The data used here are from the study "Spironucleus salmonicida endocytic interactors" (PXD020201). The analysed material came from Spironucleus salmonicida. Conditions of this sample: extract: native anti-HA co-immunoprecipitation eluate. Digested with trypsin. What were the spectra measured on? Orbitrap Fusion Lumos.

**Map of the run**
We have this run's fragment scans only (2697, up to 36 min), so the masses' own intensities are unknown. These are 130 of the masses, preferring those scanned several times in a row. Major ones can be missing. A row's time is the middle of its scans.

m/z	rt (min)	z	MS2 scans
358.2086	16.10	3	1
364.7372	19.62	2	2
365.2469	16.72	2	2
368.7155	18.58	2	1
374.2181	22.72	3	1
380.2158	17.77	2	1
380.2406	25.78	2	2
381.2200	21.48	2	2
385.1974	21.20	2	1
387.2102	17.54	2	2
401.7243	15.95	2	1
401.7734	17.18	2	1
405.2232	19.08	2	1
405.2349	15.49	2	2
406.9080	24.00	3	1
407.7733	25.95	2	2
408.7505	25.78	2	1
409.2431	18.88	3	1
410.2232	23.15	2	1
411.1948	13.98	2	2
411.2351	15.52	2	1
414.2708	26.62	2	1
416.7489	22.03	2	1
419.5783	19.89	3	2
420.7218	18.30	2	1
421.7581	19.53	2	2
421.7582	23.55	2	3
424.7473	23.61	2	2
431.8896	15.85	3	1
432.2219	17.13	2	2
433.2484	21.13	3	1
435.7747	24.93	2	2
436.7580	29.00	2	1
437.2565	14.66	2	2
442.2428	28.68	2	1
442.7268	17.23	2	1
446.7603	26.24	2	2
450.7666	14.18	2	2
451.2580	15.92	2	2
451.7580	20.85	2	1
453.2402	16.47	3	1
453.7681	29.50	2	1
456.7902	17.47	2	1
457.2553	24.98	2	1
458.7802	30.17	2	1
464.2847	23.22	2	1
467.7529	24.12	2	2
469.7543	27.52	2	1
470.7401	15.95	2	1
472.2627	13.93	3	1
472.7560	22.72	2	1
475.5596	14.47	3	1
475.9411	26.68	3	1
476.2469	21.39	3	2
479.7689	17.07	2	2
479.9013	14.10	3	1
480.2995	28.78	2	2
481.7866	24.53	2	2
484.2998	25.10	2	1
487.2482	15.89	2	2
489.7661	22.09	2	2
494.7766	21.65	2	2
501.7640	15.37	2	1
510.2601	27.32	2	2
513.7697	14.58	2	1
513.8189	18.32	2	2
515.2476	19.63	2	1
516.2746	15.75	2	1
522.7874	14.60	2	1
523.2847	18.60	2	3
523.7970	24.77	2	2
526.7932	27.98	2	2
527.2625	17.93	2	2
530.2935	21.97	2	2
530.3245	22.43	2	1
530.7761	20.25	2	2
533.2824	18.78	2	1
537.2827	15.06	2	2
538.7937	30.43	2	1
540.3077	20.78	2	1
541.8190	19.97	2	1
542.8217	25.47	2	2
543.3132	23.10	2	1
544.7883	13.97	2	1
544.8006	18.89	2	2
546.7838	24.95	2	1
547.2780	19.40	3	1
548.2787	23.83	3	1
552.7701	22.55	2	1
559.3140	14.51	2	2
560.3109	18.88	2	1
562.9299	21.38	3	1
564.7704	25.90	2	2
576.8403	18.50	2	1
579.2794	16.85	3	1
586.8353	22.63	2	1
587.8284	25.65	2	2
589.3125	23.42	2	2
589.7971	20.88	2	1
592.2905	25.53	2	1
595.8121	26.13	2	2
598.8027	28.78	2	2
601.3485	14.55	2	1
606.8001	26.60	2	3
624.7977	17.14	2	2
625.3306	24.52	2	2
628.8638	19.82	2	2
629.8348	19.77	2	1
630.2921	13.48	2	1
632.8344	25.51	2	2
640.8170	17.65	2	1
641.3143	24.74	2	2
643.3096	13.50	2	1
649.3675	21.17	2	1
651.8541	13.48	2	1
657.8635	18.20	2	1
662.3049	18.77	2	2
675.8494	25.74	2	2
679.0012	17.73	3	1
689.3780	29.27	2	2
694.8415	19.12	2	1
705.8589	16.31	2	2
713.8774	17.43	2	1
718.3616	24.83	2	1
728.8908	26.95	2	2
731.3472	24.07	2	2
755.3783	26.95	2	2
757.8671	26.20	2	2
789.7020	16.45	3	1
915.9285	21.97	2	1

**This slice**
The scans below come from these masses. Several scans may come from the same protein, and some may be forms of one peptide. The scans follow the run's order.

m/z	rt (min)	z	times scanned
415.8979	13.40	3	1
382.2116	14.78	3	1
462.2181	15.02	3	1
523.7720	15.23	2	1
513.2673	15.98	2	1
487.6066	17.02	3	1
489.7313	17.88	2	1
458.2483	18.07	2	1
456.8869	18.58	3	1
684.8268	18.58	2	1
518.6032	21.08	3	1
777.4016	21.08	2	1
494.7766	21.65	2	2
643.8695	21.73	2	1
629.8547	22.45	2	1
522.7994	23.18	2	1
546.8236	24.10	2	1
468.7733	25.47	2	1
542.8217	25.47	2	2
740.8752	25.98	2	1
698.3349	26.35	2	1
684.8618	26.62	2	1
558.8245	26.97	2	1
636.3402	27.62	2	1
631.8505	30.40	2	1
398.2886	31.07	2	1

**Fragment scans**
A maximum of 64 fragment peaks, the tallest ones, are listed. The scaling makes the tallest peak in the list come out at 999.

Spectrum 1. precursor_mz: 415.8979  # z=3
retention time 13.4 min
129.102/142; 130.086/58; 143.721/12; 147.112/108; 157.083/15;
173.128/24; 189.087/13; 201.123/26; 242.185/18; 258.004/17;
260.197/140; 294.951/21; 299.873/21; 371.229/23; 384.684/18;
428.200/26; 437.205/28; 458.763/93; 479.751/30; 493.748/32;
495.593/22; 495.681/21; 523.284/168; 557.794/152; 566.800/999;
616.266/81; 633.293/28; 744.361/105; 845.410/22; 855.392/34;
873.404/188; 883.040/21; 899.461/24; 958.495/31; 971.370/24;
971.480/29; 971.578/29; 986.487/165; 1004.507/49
Sequence: LSEQRDKELK
Reliability: 90%
Peak assignments: 147.112 = y1, 260.197 = y2, 458.763 = y7++, 523.284 = y8++, 566.800 = y9++, 201.123 = b2, 986.487 = b8, 493.748 = b8++, 129.102 = y1-H2O, 130.086 = y1-NH3, 242.185 = y2-H2O, 371.229 = y3-H2O, 557.794 = y9-H2O++, 173.128 = a2, 958.495 = a8

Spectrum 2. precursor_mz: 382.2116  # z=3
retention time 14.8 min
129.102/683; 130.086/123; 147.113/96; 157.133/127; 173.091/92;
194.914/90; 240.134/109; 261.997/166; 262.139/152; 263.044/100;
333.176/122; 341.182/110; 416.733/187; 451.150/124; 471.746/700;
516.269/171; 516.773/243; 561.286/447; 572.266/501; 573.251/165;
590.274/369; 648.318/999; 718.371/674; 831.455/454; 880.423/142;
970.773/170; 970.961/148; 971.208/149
Sequence: LAEIKQEADK
Reliability: 99%
Peak assignments: 147.113 = y1, 262.139 = y2, 333.176 = y3, 590.274 = y5, 718.371 = y6, 831.455 = y7, 516.269 = y9++, 129.102 = y1-H2O, 130.086 = y1-NH3, 572.266 = y5-H2O, 573.251 = y5-NH3, 471.746 = y8-H2O++, 157.133 = a2

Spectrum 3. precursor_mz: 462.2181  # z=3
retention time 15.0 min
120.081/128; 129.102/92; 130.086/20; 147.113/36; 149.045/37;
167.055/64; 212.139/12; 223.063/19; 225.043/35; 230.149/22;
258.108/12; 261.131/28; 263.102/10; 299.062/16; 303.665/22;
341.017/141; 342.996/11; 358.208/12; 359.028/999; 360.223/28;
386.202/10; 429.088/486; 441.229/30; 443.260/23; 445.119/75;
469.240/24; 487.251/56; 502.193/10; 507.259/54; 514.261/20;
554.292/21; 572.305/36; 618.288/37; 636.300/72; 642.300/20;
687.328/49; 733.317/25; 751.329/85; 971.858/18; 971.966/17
Sequence: TKQEFDEM[Oxidation]NVK
Reliability: 99%
Peak assignments: 147.113 = y1, 360.223 = y3, 507.259 = y4, 636.300 = y5, 751.329 = y6, 642.300 = y10++, 230.149 = b2, 358.208 = b3, 487.251 = b4, 129.102 = y1-H2O, 130.086 = y1-NH3, 443.260 = y4-CH4SO, 572.305 = y5-CH4SO, 618.288 = y5-H2O, 687.328 = y6-CH4SO, 733.317 = y6-H2O, 212.139 = b2-H2O, 469.240 = b4-H2O, 386.202 = int(KQE), 120.081 = immonium F

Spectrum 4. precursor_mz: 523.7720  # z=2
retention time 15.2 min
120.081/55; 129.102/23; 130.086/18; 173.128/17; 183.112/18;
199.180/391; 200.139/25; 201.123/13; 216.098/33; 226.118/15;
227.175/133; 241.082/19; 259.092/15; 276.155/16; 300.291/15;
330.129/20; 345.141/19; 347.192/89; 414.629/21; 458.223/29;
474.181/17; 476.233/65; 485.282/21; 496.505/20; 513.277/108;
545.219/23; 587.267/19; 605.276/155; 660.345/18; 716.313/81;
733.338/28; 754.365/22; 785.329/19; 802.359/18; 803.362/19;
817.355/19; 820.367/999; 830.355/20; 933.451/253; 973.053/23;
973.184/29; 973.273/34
Sequence: ILSQEEAEK
Reliability: 99%
Peak assignments: 276.155 = y2, 347.192 = y3, 476.233 = y4, 605.276 = y5, 733.338 = y6, 820.367 = y7, 933.451 = y8, 227.175 = b2, 129.102 = y1-H2O, 130.086 = y1-NH3, 458.223 = y4-H2O, 587.267 = y5-H2O, 716.313 = y6-NH3, 802.359 = y7-H2O, 754.365 = b7-NH3, 199.180 = a2, 173.128 = int(LS-CO), 183.112 = int(LS-H2O), 201.123 = int(LS), 216.098 = int(SQ), 241.082 = int(EE-H2O), 259.092 = int(EE), 330.129 = int(EEA), 345.141 = int(SQE), 474.181 = int(SQEE)

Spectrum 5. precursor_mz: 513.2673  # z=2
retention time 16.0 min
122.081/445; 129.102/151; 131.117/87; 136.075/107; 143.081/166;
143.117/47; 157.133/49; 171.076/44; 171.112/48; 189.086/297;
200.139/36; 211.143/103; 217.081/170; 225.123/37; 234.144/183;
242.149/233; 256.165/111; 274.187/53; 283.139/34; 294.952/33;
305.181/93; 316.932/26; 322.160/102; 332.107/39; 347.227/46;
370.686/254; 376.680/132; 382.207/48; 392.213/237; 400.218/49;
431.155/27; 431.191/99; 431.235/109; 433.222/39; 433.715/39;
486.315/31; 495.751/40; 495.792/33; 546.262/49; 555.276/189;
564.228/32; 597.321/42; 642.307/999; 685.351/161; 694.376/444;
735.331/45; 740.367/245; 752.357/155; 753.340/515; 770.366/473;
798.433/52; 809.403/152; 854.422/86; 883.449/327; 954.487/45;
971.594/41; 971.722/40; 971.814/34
Sequence: AALQSYSASK
Reliability: 99%
Peak assignments: 234.144 = y2, 305.181 = y3, 392.213 = y4, 555.276 = y5, 642.307 = y6, 770.366 = y7, 883.449 = y8, 954.487 = y9, 143.081 = b2, 256.165 = b3, 129.102 = y1-H2O, 752.357 = y7-H2O, 753.340 = y7-NH3, 376.680 = y7-H2O++, 433.222 = y8-H2O++, 433.715 = y8-NH3++, 242.149 = int(LQ), 400.218 = int(ALQS), 136.075 = immonium Y

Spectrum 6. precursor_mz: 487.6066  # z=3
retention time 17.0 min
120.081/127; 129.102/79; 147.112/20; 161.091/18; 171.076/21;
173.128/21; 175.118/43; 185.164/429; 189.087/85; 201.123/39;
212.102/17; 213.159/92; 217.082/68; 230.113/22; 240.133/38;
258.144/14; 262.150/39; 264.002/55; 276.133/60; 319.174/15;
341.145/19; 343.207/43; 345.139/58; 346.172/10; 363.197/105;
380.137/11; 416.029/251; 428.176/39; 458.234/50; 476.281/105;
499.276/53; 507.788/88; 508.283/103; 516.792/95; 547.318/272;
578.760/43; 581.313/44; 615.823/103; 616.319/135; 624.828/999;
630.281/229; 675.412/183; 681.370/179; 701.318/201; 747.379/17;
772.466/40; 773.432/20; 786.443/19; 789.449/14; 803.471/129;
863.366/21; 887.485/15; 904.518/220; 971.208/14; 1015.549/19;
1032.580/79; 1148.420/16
Sequence: VISEQTQKALTSR
Reliability: 99%
Peak assignments: 175.118 = y1, 262.150 = y2, 363.197 = y3, 476.281 = y4, 547.318 = y5, 675.412 = y6, 803.471 = y7, 904.518 = y8, 1032.580 = y9, 516.792 = y9++, 581.313 = y10++, 624.828 = y11++, 681.370 = y12++, 213.159 = b2, 346.172 = y3-NH3, 786.443 = y7-NH3, 887.485 = y8-NH3, 1015.549 = y9-NH3, 507.788 = y9-H2O++, 508.283 = y9-NH3++, 615.823 = y11-H2O++, 616.319 = y11-NH3++, 185.164 = a2, 161.091 = int(TS-CO), 171.076 = int(TS-H2O), 173.128 = int(IS-CO), 189.087 = int(TS), 201.123 = int(IS), 212.102 = int(QT-H2O), 217.082 = int(SE), 230.113 = int(QT), 345.139 = int(SEQ)

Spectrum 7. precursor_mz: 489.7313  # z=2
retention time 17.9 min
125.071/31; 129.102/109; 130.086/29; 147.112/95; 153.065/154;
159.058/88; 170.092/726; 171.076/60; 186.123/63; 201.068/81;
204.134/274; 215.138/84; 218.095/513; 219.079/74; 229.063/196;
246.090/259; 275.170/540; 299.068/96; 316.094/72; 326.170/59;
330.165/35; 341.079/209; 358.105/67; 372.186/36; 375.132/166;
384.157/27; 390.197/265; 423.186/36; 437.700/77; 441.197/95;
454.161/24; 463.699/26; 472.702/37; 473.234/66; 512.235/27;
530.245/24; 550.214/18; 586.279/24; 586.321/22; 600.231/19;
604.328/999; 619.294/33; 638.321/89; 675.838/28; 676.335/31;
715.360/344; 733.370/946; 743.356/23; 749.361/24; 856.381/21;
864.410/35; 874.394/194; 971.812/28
Sequence: NMELTDAGK
Reliability: 99%
Peak assignments: 147.112 = y1, 204.134 = y2, 275.170 = y3, 390.197 = y4, 604.328 = y6, 733.370 = y7, 864.410 = y8, 246.090 = b2, 375.132 = b3, 129.102 = y1-H2O, 130.086 = y1-NH3, 186.123 = y2-H2O, 372.186 = y4-H2O, 473.234 = y5-H2O, 586.321 = y6-H2O, 715.360 = y7-H2O, 229.063 = b2-NH3, 358.105 = b3-NH3, 218.095 = a2, 215.138 = int(LT), 330.165 = int(LTD)

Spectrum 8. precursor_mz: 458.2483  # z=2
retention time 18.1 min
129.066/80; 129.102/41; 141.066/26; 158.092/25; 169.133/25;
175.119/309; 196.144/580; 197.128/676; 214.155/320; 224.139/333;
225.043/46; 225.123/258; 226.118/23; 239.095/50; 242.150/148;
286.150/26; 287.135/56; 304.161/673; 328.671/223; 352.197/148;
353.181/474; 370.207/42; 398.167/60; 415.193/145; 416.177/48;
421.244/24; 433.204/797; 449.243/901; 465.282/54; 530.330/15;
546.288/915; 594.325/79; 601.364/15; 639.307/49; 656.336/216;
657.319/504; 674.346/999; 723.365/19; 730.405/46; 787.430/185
Sequence: QLQIEER
Reliability: 99%
Peak assignments: 175.119 = y1, 304.161 = y2, 433.204 = y3, 546.288 = y4, 674.346 = y5, 787.430 = y6, 242.150 = b2, 370.207 = b3, 158.092 = y1-NH3, 286.150 = y2-H2O, 287.135 = y2-NH3, 415.193 = y3-H2O, 416.177 = y3-NH3, 656.336 = y5-H2O, 657.319 = y5-NH3, 328.671 = y5-H2O++, 224.139 = b2-H2O, 225.123 = b2-NH3, 352.197 = b3-H2O, 353.181 = b3-NH3, 465.282 = b4-H2O, 594.325 = b5-H2O, 723.365 = b6-H2O, 214.155 = a2, 449.243 = parent-H2O++

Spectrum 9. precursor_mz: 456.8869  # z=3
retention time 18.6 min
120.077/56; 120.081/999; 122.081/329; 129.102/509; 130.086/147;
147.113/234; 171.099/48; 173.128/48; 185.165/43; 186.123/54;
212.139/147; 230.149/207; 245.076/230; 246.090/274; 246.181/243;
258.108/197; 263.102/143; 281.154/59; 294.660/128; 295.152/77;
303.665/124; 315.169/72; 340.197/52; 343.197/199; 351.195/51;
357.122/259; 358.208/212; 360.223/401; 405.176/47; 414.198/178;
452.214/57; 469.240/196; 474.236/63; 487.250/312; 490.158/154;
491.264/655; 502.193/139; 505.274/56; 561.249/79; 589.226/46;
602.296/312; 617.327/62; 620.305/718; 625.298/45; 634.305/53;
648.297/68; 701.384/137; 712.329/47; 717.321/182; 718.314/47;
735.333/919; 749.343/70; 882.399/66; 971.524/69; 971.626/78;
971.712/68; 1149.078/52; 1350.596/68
Relative to scan 3, this peptide measures about 15.99 Da lighter. Shared peaks include that scan's b2, b3, b4, y1 and y3. Moved by the same mass, divided by the ion's charge: that scan's y4 to 491.264, y5 to 620.305, y6 to 735.333, y10++ to 634.305.
Sequence: TKQEFDEMNVK
Reliability: 99%
Peak assignments: 147.113 = y1, 246.181 = y2, 360.223 = y3, 491.264 = y4, 620.305 = y5, 735.333 = y6, 882.399 = y7, 634.305 = y10++, 230.149 = b2, 358.208 = b3, 487.250 = b4, 749.343 = b6, 129.102 = y1-H2O, 130.086 = y1-NH3, 343.197 = y3-NH3, 474.236 = y4-NH3, 602.296 = y5-H2O, 717.321 = y6-H2O, 561.249 = y9-H2O++, 625.298 = y10-H2O++, 212.139 = b2-H2O, 340.197 = b3-H2O, 469.240 = b4-H2O, 245.076 = int(DE), 246.090 = int(MN), 258.108 = int(QE), 263.102 = int(FD), 405.176 = int(QEF), 490.158 = int(DEMN), 120.081 = immonium F

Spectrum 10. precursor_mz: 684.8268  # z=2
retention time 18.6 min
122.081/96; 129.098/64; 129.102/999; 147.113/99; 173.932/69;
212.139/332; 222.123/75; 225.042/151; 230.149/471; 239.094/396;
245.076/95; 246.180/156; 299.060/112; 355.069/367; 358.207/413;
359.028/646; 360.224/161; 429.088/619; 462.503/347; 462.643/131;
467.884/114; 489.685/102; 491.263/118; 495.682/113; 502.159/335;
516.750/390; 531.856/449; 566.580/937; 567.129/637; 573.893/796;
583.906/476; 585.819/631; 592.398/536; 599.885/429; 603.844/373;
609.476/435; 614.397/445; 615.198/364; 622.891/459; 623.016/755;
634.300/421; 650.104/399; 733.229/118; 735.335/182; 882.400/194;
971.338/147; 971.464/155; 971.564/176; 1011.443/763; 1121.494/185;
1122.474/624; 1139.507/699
The same neutral mass as scan 9, at another charge and at about the same time. Shared peaks include that scan's b3, y1, y2, y3, y4, y6, y7 and y10++.
Sequence: TKQEFDEMNVK
Reliability: 99%
Peak assignments: 147.113 = y1, 246.180 = y2, 360.224 = y3, 491.263 = y4, 735.335 = y6, 882.400 = y7, 1011.443 = y8, 1139.507 = y9, 634.300 = y10++, 230.149 = b2, 358.207 = b3, 129.102 = y1-H2O, 1121.494 = y9-H2O, 1122.474 = y9-NH3, 212.139 = b2-H2O

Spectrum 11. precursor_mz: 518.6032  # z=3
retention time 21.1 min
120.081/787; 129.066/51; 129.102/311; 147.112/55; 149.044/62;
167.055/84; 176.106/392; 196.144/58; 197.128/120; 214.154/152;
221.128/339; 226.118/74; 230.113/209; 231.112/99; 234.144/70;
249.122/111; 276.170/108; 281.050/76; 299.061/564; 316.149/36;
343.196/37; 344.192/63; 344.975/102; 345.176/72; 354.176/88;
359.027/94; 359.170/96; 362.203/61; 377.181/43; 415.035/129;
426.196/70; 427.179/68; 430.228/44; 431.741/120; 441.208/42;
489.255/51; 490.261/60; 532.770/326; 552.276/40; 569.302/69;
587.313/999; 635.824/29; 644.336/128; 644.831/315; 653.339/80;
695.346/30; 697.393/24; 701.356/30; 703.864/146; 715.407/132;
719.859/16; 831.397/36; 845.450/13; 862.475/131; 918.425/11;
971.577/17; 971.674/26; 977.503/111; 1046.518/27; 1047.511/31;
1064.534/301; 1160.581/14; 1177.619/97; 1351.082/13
Sequence: FTQISDFKPQQSK
Reliability: 99%
Peak assignments: 147.112 = y1, 234.144 = y2, 362.203 = y3, 587.313 = y5, 715.407 = y6, 862.475 = y7, 431.741 = y7++, 977.503 = y8, 489.255 = y8++, 1177.619 = y10, 653.339 = y11++, 703.864 = y12++, 249.122 = b2, 377.181 = b3, 490.261 = b4, 1064.534 = b9, 532.770 = b9++, 129.102 = y1-H2O, 344.192 = y3-H2O, 345.176 = y3-NH3, 569.302 = y5-H2O, 697.393 = y6-H2O, 845.450 = y7-NH3, 1160.581 = y10-NH3, 644.336 = y11-H2O++, 644.831 = y11-NH3++, 231.112 = b2-H2O, 359.170 = b3-H2O, 1046.518 = b9-H2O, 1047.511 = b9-NH3, 695.346 = b12-H2O++, 221.128 = a2, 226.118 = int(PQ), 230.113 = int(TQ), 276.170 = int(FK), 316.149 = int(ISD), 343.196 = int(TQI), 354.176 = int(PQQ), 430.228 = int(TQIS), 441.208 = int(PQQS), 120.081 = immonium F

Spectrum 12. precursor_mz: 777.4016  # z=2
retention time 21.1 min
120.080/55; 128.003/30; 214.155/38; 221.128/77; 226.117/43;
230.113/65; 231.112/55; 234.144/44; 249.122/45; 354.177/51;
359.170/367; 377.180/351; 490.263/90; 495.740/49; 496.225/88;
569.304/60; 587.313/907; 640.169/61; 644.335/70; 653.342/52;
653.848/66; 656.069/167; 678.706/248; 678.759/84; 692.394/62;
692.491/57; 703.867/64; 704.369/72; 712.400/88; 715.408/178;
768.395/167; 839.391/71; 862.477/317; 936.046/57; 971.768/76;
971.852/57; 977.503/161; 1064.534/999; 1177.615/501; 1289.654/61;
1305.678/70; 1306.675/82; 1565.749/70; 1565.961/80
Same neutral mass as scan 11, in a different charge state and at about the same time. Shared peaks include that scan's y2, y5, y6, y7, y8, y10, y11++ and y12++.
Sequence: FTQISDFKPQQSK
Reliability: 99%
Peak assignments: 234.144 = y2, 587.313 = y5, 715.408 = y6, 862.477 = y7, 977.503 = y8, 1177.615 = y10, 1305.678 = y11, 653.342 = y11++, 703.867 = y12++, 249.122 = b2, 377.180 = b3, 490.263 = b4, 839.391 = b7, 1064.534 = b9, 569.304 = y5-H2O, 644.335 = y11-H2O++, 231.112 = b2-H2O, 359.170 = b3-H2O, 221.128 = a2, 768.395 = parent-H2O++, 226.117 = int(PQ), 230.113 = int(TQ), 354.177 = int(PQQ), 120.080 = immonium F, 653.848 = y11++ M+1, 704.369 = y12++ M+1, 1306.675 = y11 M+1

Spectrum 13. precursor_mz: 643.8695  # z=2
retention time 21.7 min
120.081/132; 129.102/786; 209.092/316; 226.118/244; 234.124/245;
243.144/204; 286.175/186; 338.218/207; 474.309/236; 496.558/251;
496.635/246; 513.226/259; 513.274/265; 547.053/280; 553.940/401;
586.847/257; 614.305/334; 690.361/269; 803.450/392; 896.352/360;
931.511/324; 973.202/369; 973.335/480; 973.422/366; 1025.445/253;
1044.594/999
Sequence: NKLQIAETELK
Reliability: 99%
Peak assignments: 690.361 = y6, 803.450 = y7, 931.511 = y8, 1044.594 = y9, 586.847 = y10++, 243.144 = b2, 129.102 = y1-H2O, 226.118 = b2-NH3, 338.218 = b3-H2O

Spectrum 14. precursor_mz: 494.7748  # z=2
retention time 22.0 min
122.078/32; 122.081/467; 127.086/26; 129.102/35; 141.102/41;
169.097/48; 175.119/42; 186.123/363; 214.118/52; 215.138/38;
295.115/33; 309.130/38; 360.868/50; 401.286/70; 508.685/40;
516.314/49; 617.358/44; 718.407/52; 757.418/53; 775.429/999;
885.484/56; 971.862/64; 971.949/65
Sequence: NVGTTDILR
Reliability: 99%
Peak assignments: 175.119 = y1, 401.286 = y3, 516.314 = y4, 617.358 = y5, 718.407 = y6, 775.429 = y7, 214.118 = b2, 757.418 = y7-H2O, 186.123 = a2

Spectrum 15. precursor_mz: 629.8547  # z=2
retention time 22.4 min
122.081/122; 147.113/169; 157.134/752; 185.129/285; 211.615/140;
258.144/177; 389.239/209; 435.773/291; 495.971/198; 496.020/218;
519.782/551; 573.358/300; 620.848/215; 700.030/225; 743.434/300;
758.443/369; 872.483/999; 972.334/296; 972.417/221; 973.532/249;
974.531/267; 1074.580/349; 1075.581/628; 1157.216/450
Sequence: ALTTNNAALLEK
Reliability: 99%
Peak assignments: 147.113 = y1, 389.239 = y3, 573.358 = y5, 758.443 = y7, 872.483 = y8, 973.532 = y9, 1074.580 = y10, 185.129 = b2, 258.144 = y2-H2O, 157.134 = a2, 620.848 = parent-H2O++, 974.531 = y9 M+1

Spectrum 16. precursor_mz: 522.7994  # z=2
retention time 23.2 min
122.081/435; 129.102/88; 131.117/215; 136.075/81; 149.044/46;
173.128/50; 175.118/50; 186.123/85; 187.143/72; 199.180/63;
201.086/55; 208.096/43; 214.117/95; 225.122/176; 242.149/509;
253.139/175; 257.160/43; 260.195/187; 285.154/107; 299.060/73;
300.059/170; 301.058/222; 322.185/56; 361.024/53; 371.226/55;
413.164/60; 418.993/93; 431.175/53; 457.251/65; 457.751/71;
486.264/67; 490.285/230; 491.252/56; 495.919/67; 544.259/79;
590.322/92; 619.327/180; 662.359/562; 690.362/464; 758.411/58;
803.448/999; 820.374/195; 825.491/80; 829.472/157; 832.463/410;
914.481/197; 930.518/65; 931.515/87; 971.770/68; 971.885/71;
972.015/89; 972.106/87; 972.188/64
Sequence: LQIAETELK
Reliability: 99%
Peak assignments: 260.195 = y2, 490.285 = y4, 619.327 = y5, 690.362 = y6, 803.448 = y7, 242.149 = b2, 129.102 = y1-H2O, 371.226 = y3-H2O, 914.481 = y8-NH3, 457.251 = y8-H2O++, 225.122 = b2-NH3, 201.086 = int(AE), 431.175 = int(AETE), 457.751 = y8-H2O++ M+1

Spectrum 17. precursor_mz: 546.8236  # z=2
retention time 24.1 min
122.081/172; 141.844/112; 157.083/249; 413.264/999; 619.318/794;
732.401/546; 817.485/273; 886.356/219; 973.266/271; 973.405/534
Sequence: RVFTDIITK
Reliability: 55%
Close rivals: another sequence or form (45%)
Peak assignments: 619.318 = b5, 732.401 = b6

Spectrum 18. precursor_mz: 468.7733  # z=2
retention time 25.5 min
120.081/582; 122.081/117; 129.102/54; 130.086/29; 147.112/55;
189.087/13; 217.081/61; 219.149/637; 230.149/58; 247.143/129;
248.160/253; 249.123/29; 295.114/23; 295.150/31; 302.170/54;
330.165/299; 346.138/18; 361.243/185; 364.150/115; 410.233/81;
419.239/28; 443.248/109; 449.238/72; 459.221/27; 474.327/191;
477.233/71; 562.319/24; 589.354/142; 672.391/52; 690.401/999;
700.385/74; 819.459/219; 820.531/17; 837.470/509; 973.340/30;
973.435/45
Sequence: VFTDIITK
Reliability: 99%
Peak assignments: 147.112 = y1, 248.160 = y2, 361.243 = y3, 474.327 = y4, 589.354 = y5, 690.401 = y6, 837.470 = y7, 419.239 = y7++, 247.143 = b2, 129.102 = y1-H2O, 130.086 = y1-NH3, 230.149 = y2-H2O, 672.391 = y6-H2O, 819.459 = y7-H2O, 410.233 = y7-H2O++, 219.149 = a2, 189.087 = int(TD-CO), 217.081 = int(TD), 249.123 = int(FT), 330.165 = int(TDI), 346.138 = int(FTD-H2O), 364.150 = int(FTD), 443.248 = int(TDII), 477.233 = int(FTDI), 120.081 = immonium F

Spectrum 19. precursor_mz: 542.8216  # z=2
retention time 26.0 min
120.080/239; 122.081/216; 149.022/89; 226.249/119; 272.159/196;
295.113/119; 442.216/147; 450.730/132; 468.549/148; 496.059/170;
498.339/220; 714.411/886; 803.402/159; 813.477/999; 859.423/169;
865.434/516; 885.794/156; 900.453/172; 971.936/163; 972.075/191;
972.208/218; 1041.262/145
Sequence: TGIVSEPLIR
Reliability: 90%
Peak assignments: 498.339 = y4, 714.411 = y6, 813.477 = y7, 272.159 = b3

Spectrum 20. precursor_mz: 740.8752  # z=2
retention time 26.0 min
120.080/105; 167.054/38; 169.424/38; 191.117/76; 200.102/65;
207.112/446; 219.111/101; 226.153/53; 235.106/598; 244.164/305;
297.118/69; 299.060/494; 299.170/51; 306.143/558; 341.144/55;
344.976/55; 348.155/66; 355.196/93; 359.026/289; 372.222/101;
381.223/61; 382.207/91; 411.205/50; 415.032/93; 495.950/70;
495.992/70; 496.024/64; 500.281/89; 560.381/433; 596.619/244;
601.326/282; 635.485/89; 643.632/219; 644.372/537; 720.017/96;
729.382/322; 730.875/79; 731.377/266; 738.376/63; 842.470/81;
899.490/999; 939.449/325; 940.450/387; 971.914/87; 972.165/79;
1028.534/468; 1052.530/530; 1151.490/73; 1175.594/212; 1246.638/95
Sequence: SFAFEGIQTQQPK
Reliability: 99%
Peak assignments: 244.164 = y2, 372.222 = y3, 500.281 = y4, 601.326 = y5, 729.382 = y6, 842.470 = y7, 899.490 = y8, 1028.534 = y9, 1175.594 = y10, 1246.638 = y11, 235.106 = b2, 306.143 = b3, 226.153 = y2-H2O, 355.196 = y3-NH3, 207.112 = a2, 191.117 = int(FA-CO), 219.111 = int(FA), 299.170 = int(GIQ), 348.155 = int(AFE), 120.080 = immonium F

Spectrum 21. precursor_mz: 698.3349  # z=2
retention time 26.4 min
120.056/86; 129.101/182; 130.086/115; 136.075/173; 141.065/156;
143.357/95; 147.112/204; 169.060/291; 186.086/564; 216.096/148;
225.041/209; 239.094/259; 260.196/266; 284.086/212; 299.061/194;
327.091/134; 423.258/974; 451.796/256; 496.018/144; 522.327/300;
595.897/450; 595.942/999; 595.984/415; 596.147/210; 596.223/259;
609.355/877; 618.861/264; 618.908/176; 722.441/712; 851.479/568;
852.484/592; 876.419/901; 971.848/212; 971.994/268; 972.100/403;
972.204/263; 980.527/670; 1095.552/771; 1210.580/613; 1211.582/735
Sequence: ANDDEELSVYLK
Reliability: 99%
Peak assignments: 147.112 = y1, 260.196 = y2, 423.258 = y3, 522.327 = y4, 609.355 = y5, 722.441 = y6, 851.479 = y7, 980.527 = y8, 1095.552 = y9, 1210.580 = y10, 186.086 = b2, 129.101 = y1-H2O, 130.086 = y1-NH3, 169.060 = b2-NH3, 284.086 = b3-NH3, 136.075 = immonium Y, 852.484 = y7 M+1, 1211.582 = y10 M+1

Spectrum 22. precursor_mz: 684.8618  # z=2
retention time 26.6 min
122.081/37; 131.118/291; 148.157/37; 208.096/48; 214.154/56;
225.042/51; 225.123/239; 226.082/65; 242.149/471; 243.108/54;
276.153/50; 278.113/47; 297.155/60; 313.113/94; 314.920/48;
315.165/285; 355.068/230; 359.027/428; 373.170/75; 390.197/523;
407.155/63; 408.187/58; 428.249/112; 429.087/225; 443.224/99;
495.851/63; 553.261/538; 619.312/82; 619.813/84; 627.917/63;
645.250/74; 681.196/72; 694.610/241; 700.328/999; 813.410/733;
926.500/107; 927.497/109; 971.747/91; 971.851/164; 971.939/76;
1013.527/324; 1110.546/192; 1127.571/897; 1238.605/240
Sequence: IQNSLIFYNEK
Reliability: 99%
Peak assignments: 276.153 = y2, 390.197 = y3, 553.261 = y4, 700.328 = y5, 813.410 = y6, 926.500 = y7, 1013.527 = y8, 1127.571 = y9, 242.149 = b2, 443.224 = b4, 373.170 = y3-NH3, 1110.546 = y9-NH3, 1238.605 = y10-NH3, 619.312 = y10-H2O++, 225.123 = b2-NH3, 214.154 = a2, 243.108 = int(QN), 278.113 = int(YN), 297.155 = int(NSL-H2O), 315.165 = int(NSL), 407.155 = int(YNE), 428.249 = int(NSLI), 619.813 = y10-H2O++ M+1, 927.497 = y7 M+1

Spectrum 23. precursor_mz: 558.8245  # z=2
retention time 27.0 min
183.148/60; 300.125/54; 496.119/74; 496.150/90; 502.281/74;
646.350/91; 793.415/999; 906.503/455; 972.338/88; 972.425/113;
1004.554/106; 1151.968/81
Sequence: LPIFANSNIK
Reliability: 90%
Peak assignments: 646.350 = y6, 793.415 = y7, 906.503 = y8, 502.281 = y9++, 183.148 = a2

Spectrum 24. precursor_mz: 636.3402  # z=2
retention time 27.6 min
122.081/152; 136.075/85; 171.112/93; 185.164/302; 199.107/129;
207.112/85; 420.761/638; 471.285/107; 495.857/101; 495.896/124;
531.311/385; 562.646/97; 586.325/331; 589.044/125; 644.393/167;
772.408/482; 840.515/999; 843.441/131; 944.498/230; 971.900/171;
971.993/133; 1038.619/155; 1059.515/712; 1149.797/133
Sequence: VLDTAWSLNPR
Reliability: 99%
Peak assignments: 586.325 = y5, 772.408 = y6, 843.441 = y7, 944.498 = y8, 1059.515 = y9, 185.164 = a2
Probable co-eluting peptide: AYPTPVLPLSSK (2+, m/z 636.86): 531.311 = y5, 644.393 = y6, 840.515 = y8, 1038.619 = y10

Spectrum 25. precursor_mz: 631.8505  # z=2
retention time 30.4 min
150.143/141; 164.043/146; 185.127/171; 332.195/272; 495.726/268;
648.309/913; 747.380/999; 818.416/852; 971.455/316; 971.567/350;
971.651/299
Sequence: AIFLAVGPSTMR
Reliability: 90%
Peak assignments: 648.309 = y6, 747.380 = y7, 818.416 = y8, 185.127 = b2, 332.195 = b3

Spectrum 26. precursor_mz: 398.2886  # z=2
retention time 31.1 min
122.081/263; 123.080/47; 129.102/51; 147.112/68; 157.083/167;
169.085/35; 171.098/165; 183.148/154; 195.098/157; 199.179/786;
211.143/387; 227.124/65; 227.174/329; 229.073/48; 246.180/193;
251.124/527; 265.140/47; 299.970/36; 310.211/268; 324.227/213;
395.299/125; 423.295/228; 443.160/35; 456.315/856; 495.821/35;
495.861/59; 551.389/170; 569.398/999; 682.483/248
Sequence: LILPLVK
Reliability: 99%
Peak assignments: 147.112 = y1, 246.180 = y2, 456.315 = y4, 569.398 = y5, 682.483 = y6, 227.174 = b2, 129.102 = y1-H2O, 199.179 = a2, 183.148 = int(LP-CO), 211.143 = int(LP), 310.211 = int(PLV), 324.227 = int(ILP), 423.295 = int(LPLV)

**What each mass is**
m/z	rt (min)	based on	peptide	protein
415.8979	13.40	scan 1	LSEQRDKELK	Uncharacterized protein (V6LB14)
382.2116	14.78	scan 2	LAEIKQEADK	Uncharacterized protein (V6LB14)
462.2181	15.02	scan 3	TKQEFDEM[Oxidation]NVK	Uncharacterized protein (V6LB14)
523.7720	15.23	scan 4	ILSQEEAEK	Uncharacterized protein (V6LB14)
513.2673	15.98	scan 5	AALQSYSASK	Uncharacterized protein (V6LB14)
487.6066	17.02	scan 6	VISEQTQKALTSR	Uncharacterized protein (V6LB14)
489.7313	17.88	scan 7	NMELTDAGK	Uncharacterized protein (V6LB14)
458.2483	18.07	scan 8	QLQIEER	Uncharacterized protein (V6LB14)
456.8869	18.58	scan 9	TKQEFDEMNVK	Uncharacterized protein (V6LB14)
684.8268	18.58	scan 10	TKQEFDEMNVK	Uncharacterized protein (V6LB14)
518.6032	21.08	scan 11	FTQISDFKPQQSK	Uncharacterized protein (V6LB14)
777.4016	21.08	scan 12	FTQISDFKPQQSK	Uncharacterized protein (V6LB14)
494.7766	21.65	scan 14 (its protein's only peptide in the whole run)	NVGTTDILR	ATP-dependent RNA helicase (V6LPK6) (rests on one peptide)
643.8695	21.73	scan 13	NKLQIAETELK	Uncharacterized protein (V6LB14)
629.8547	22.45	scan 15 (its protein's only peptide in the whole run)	ALTTNNAALLEK	Aminoacyl-histidine dipeptidase (V6LQ45) (rests on one peptide)
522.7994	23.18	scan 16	LQIAETELK	Uncharacterized protein (V6LB14)
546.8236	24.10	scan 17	RVFTDIITK (uncertain)	Uncharacterized protein (V6LB14), if the peptide is right
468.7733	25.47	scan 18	VFTDIITK	Uncharacterized protein (V6LB14)
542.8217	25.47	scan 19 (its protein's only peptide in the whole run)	TGIVSEPLIR	ATP-dependent RNA helicase (V6LJH4) (rests on one peptide)
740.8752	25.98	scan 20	SFAFEGIQTQQPK	WD40 domain-containing protein (V6LNA6)
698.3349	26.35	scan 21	ANDDEELSVYLK	Uncharacterized protein (V6LB14)
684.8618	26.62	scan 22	IQNSLIFYNEK	Uncharacterized protein (V6LB14)
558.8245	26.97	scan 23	LPIFANSNIK	Uncharacterized protein (V6LB14)
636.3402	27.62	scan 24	VLDTAWSLNPR	WD40 domain-containing protein (V6LNA6)
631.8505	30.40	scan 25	AIFLAVGPSTMR	WD40 domain-containing protein (V6LNA6)
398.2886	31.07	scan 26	LILPLVK	Uncharacterized protein (V6LB14)

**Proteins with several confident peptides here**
- Scans 1, 2, 3, 4, 5, 6, 7, 8, 9, 10, 11, 12, 13, 16, 18, 21, 22, 23 and 26: 16 peptides of Uncharacterized protein (SS50377_19135, V6LB14). These scans cover residues 85-97, 108-116, 231-241, 523-532, 602-618, 636-659, 694-704, 719-728, 730-739, 743-750, 756-767, 818-824 and 914-922 of its 1008 residues. Scan 17 may belong here too.
- Scans 20, 24 and 25: 3 peptides of WD40 domain-containing protein (SS50377_18506, V6LNA6). These scans cover residues 398-410, 588-598 and 1508-1519 of its 1543 residues.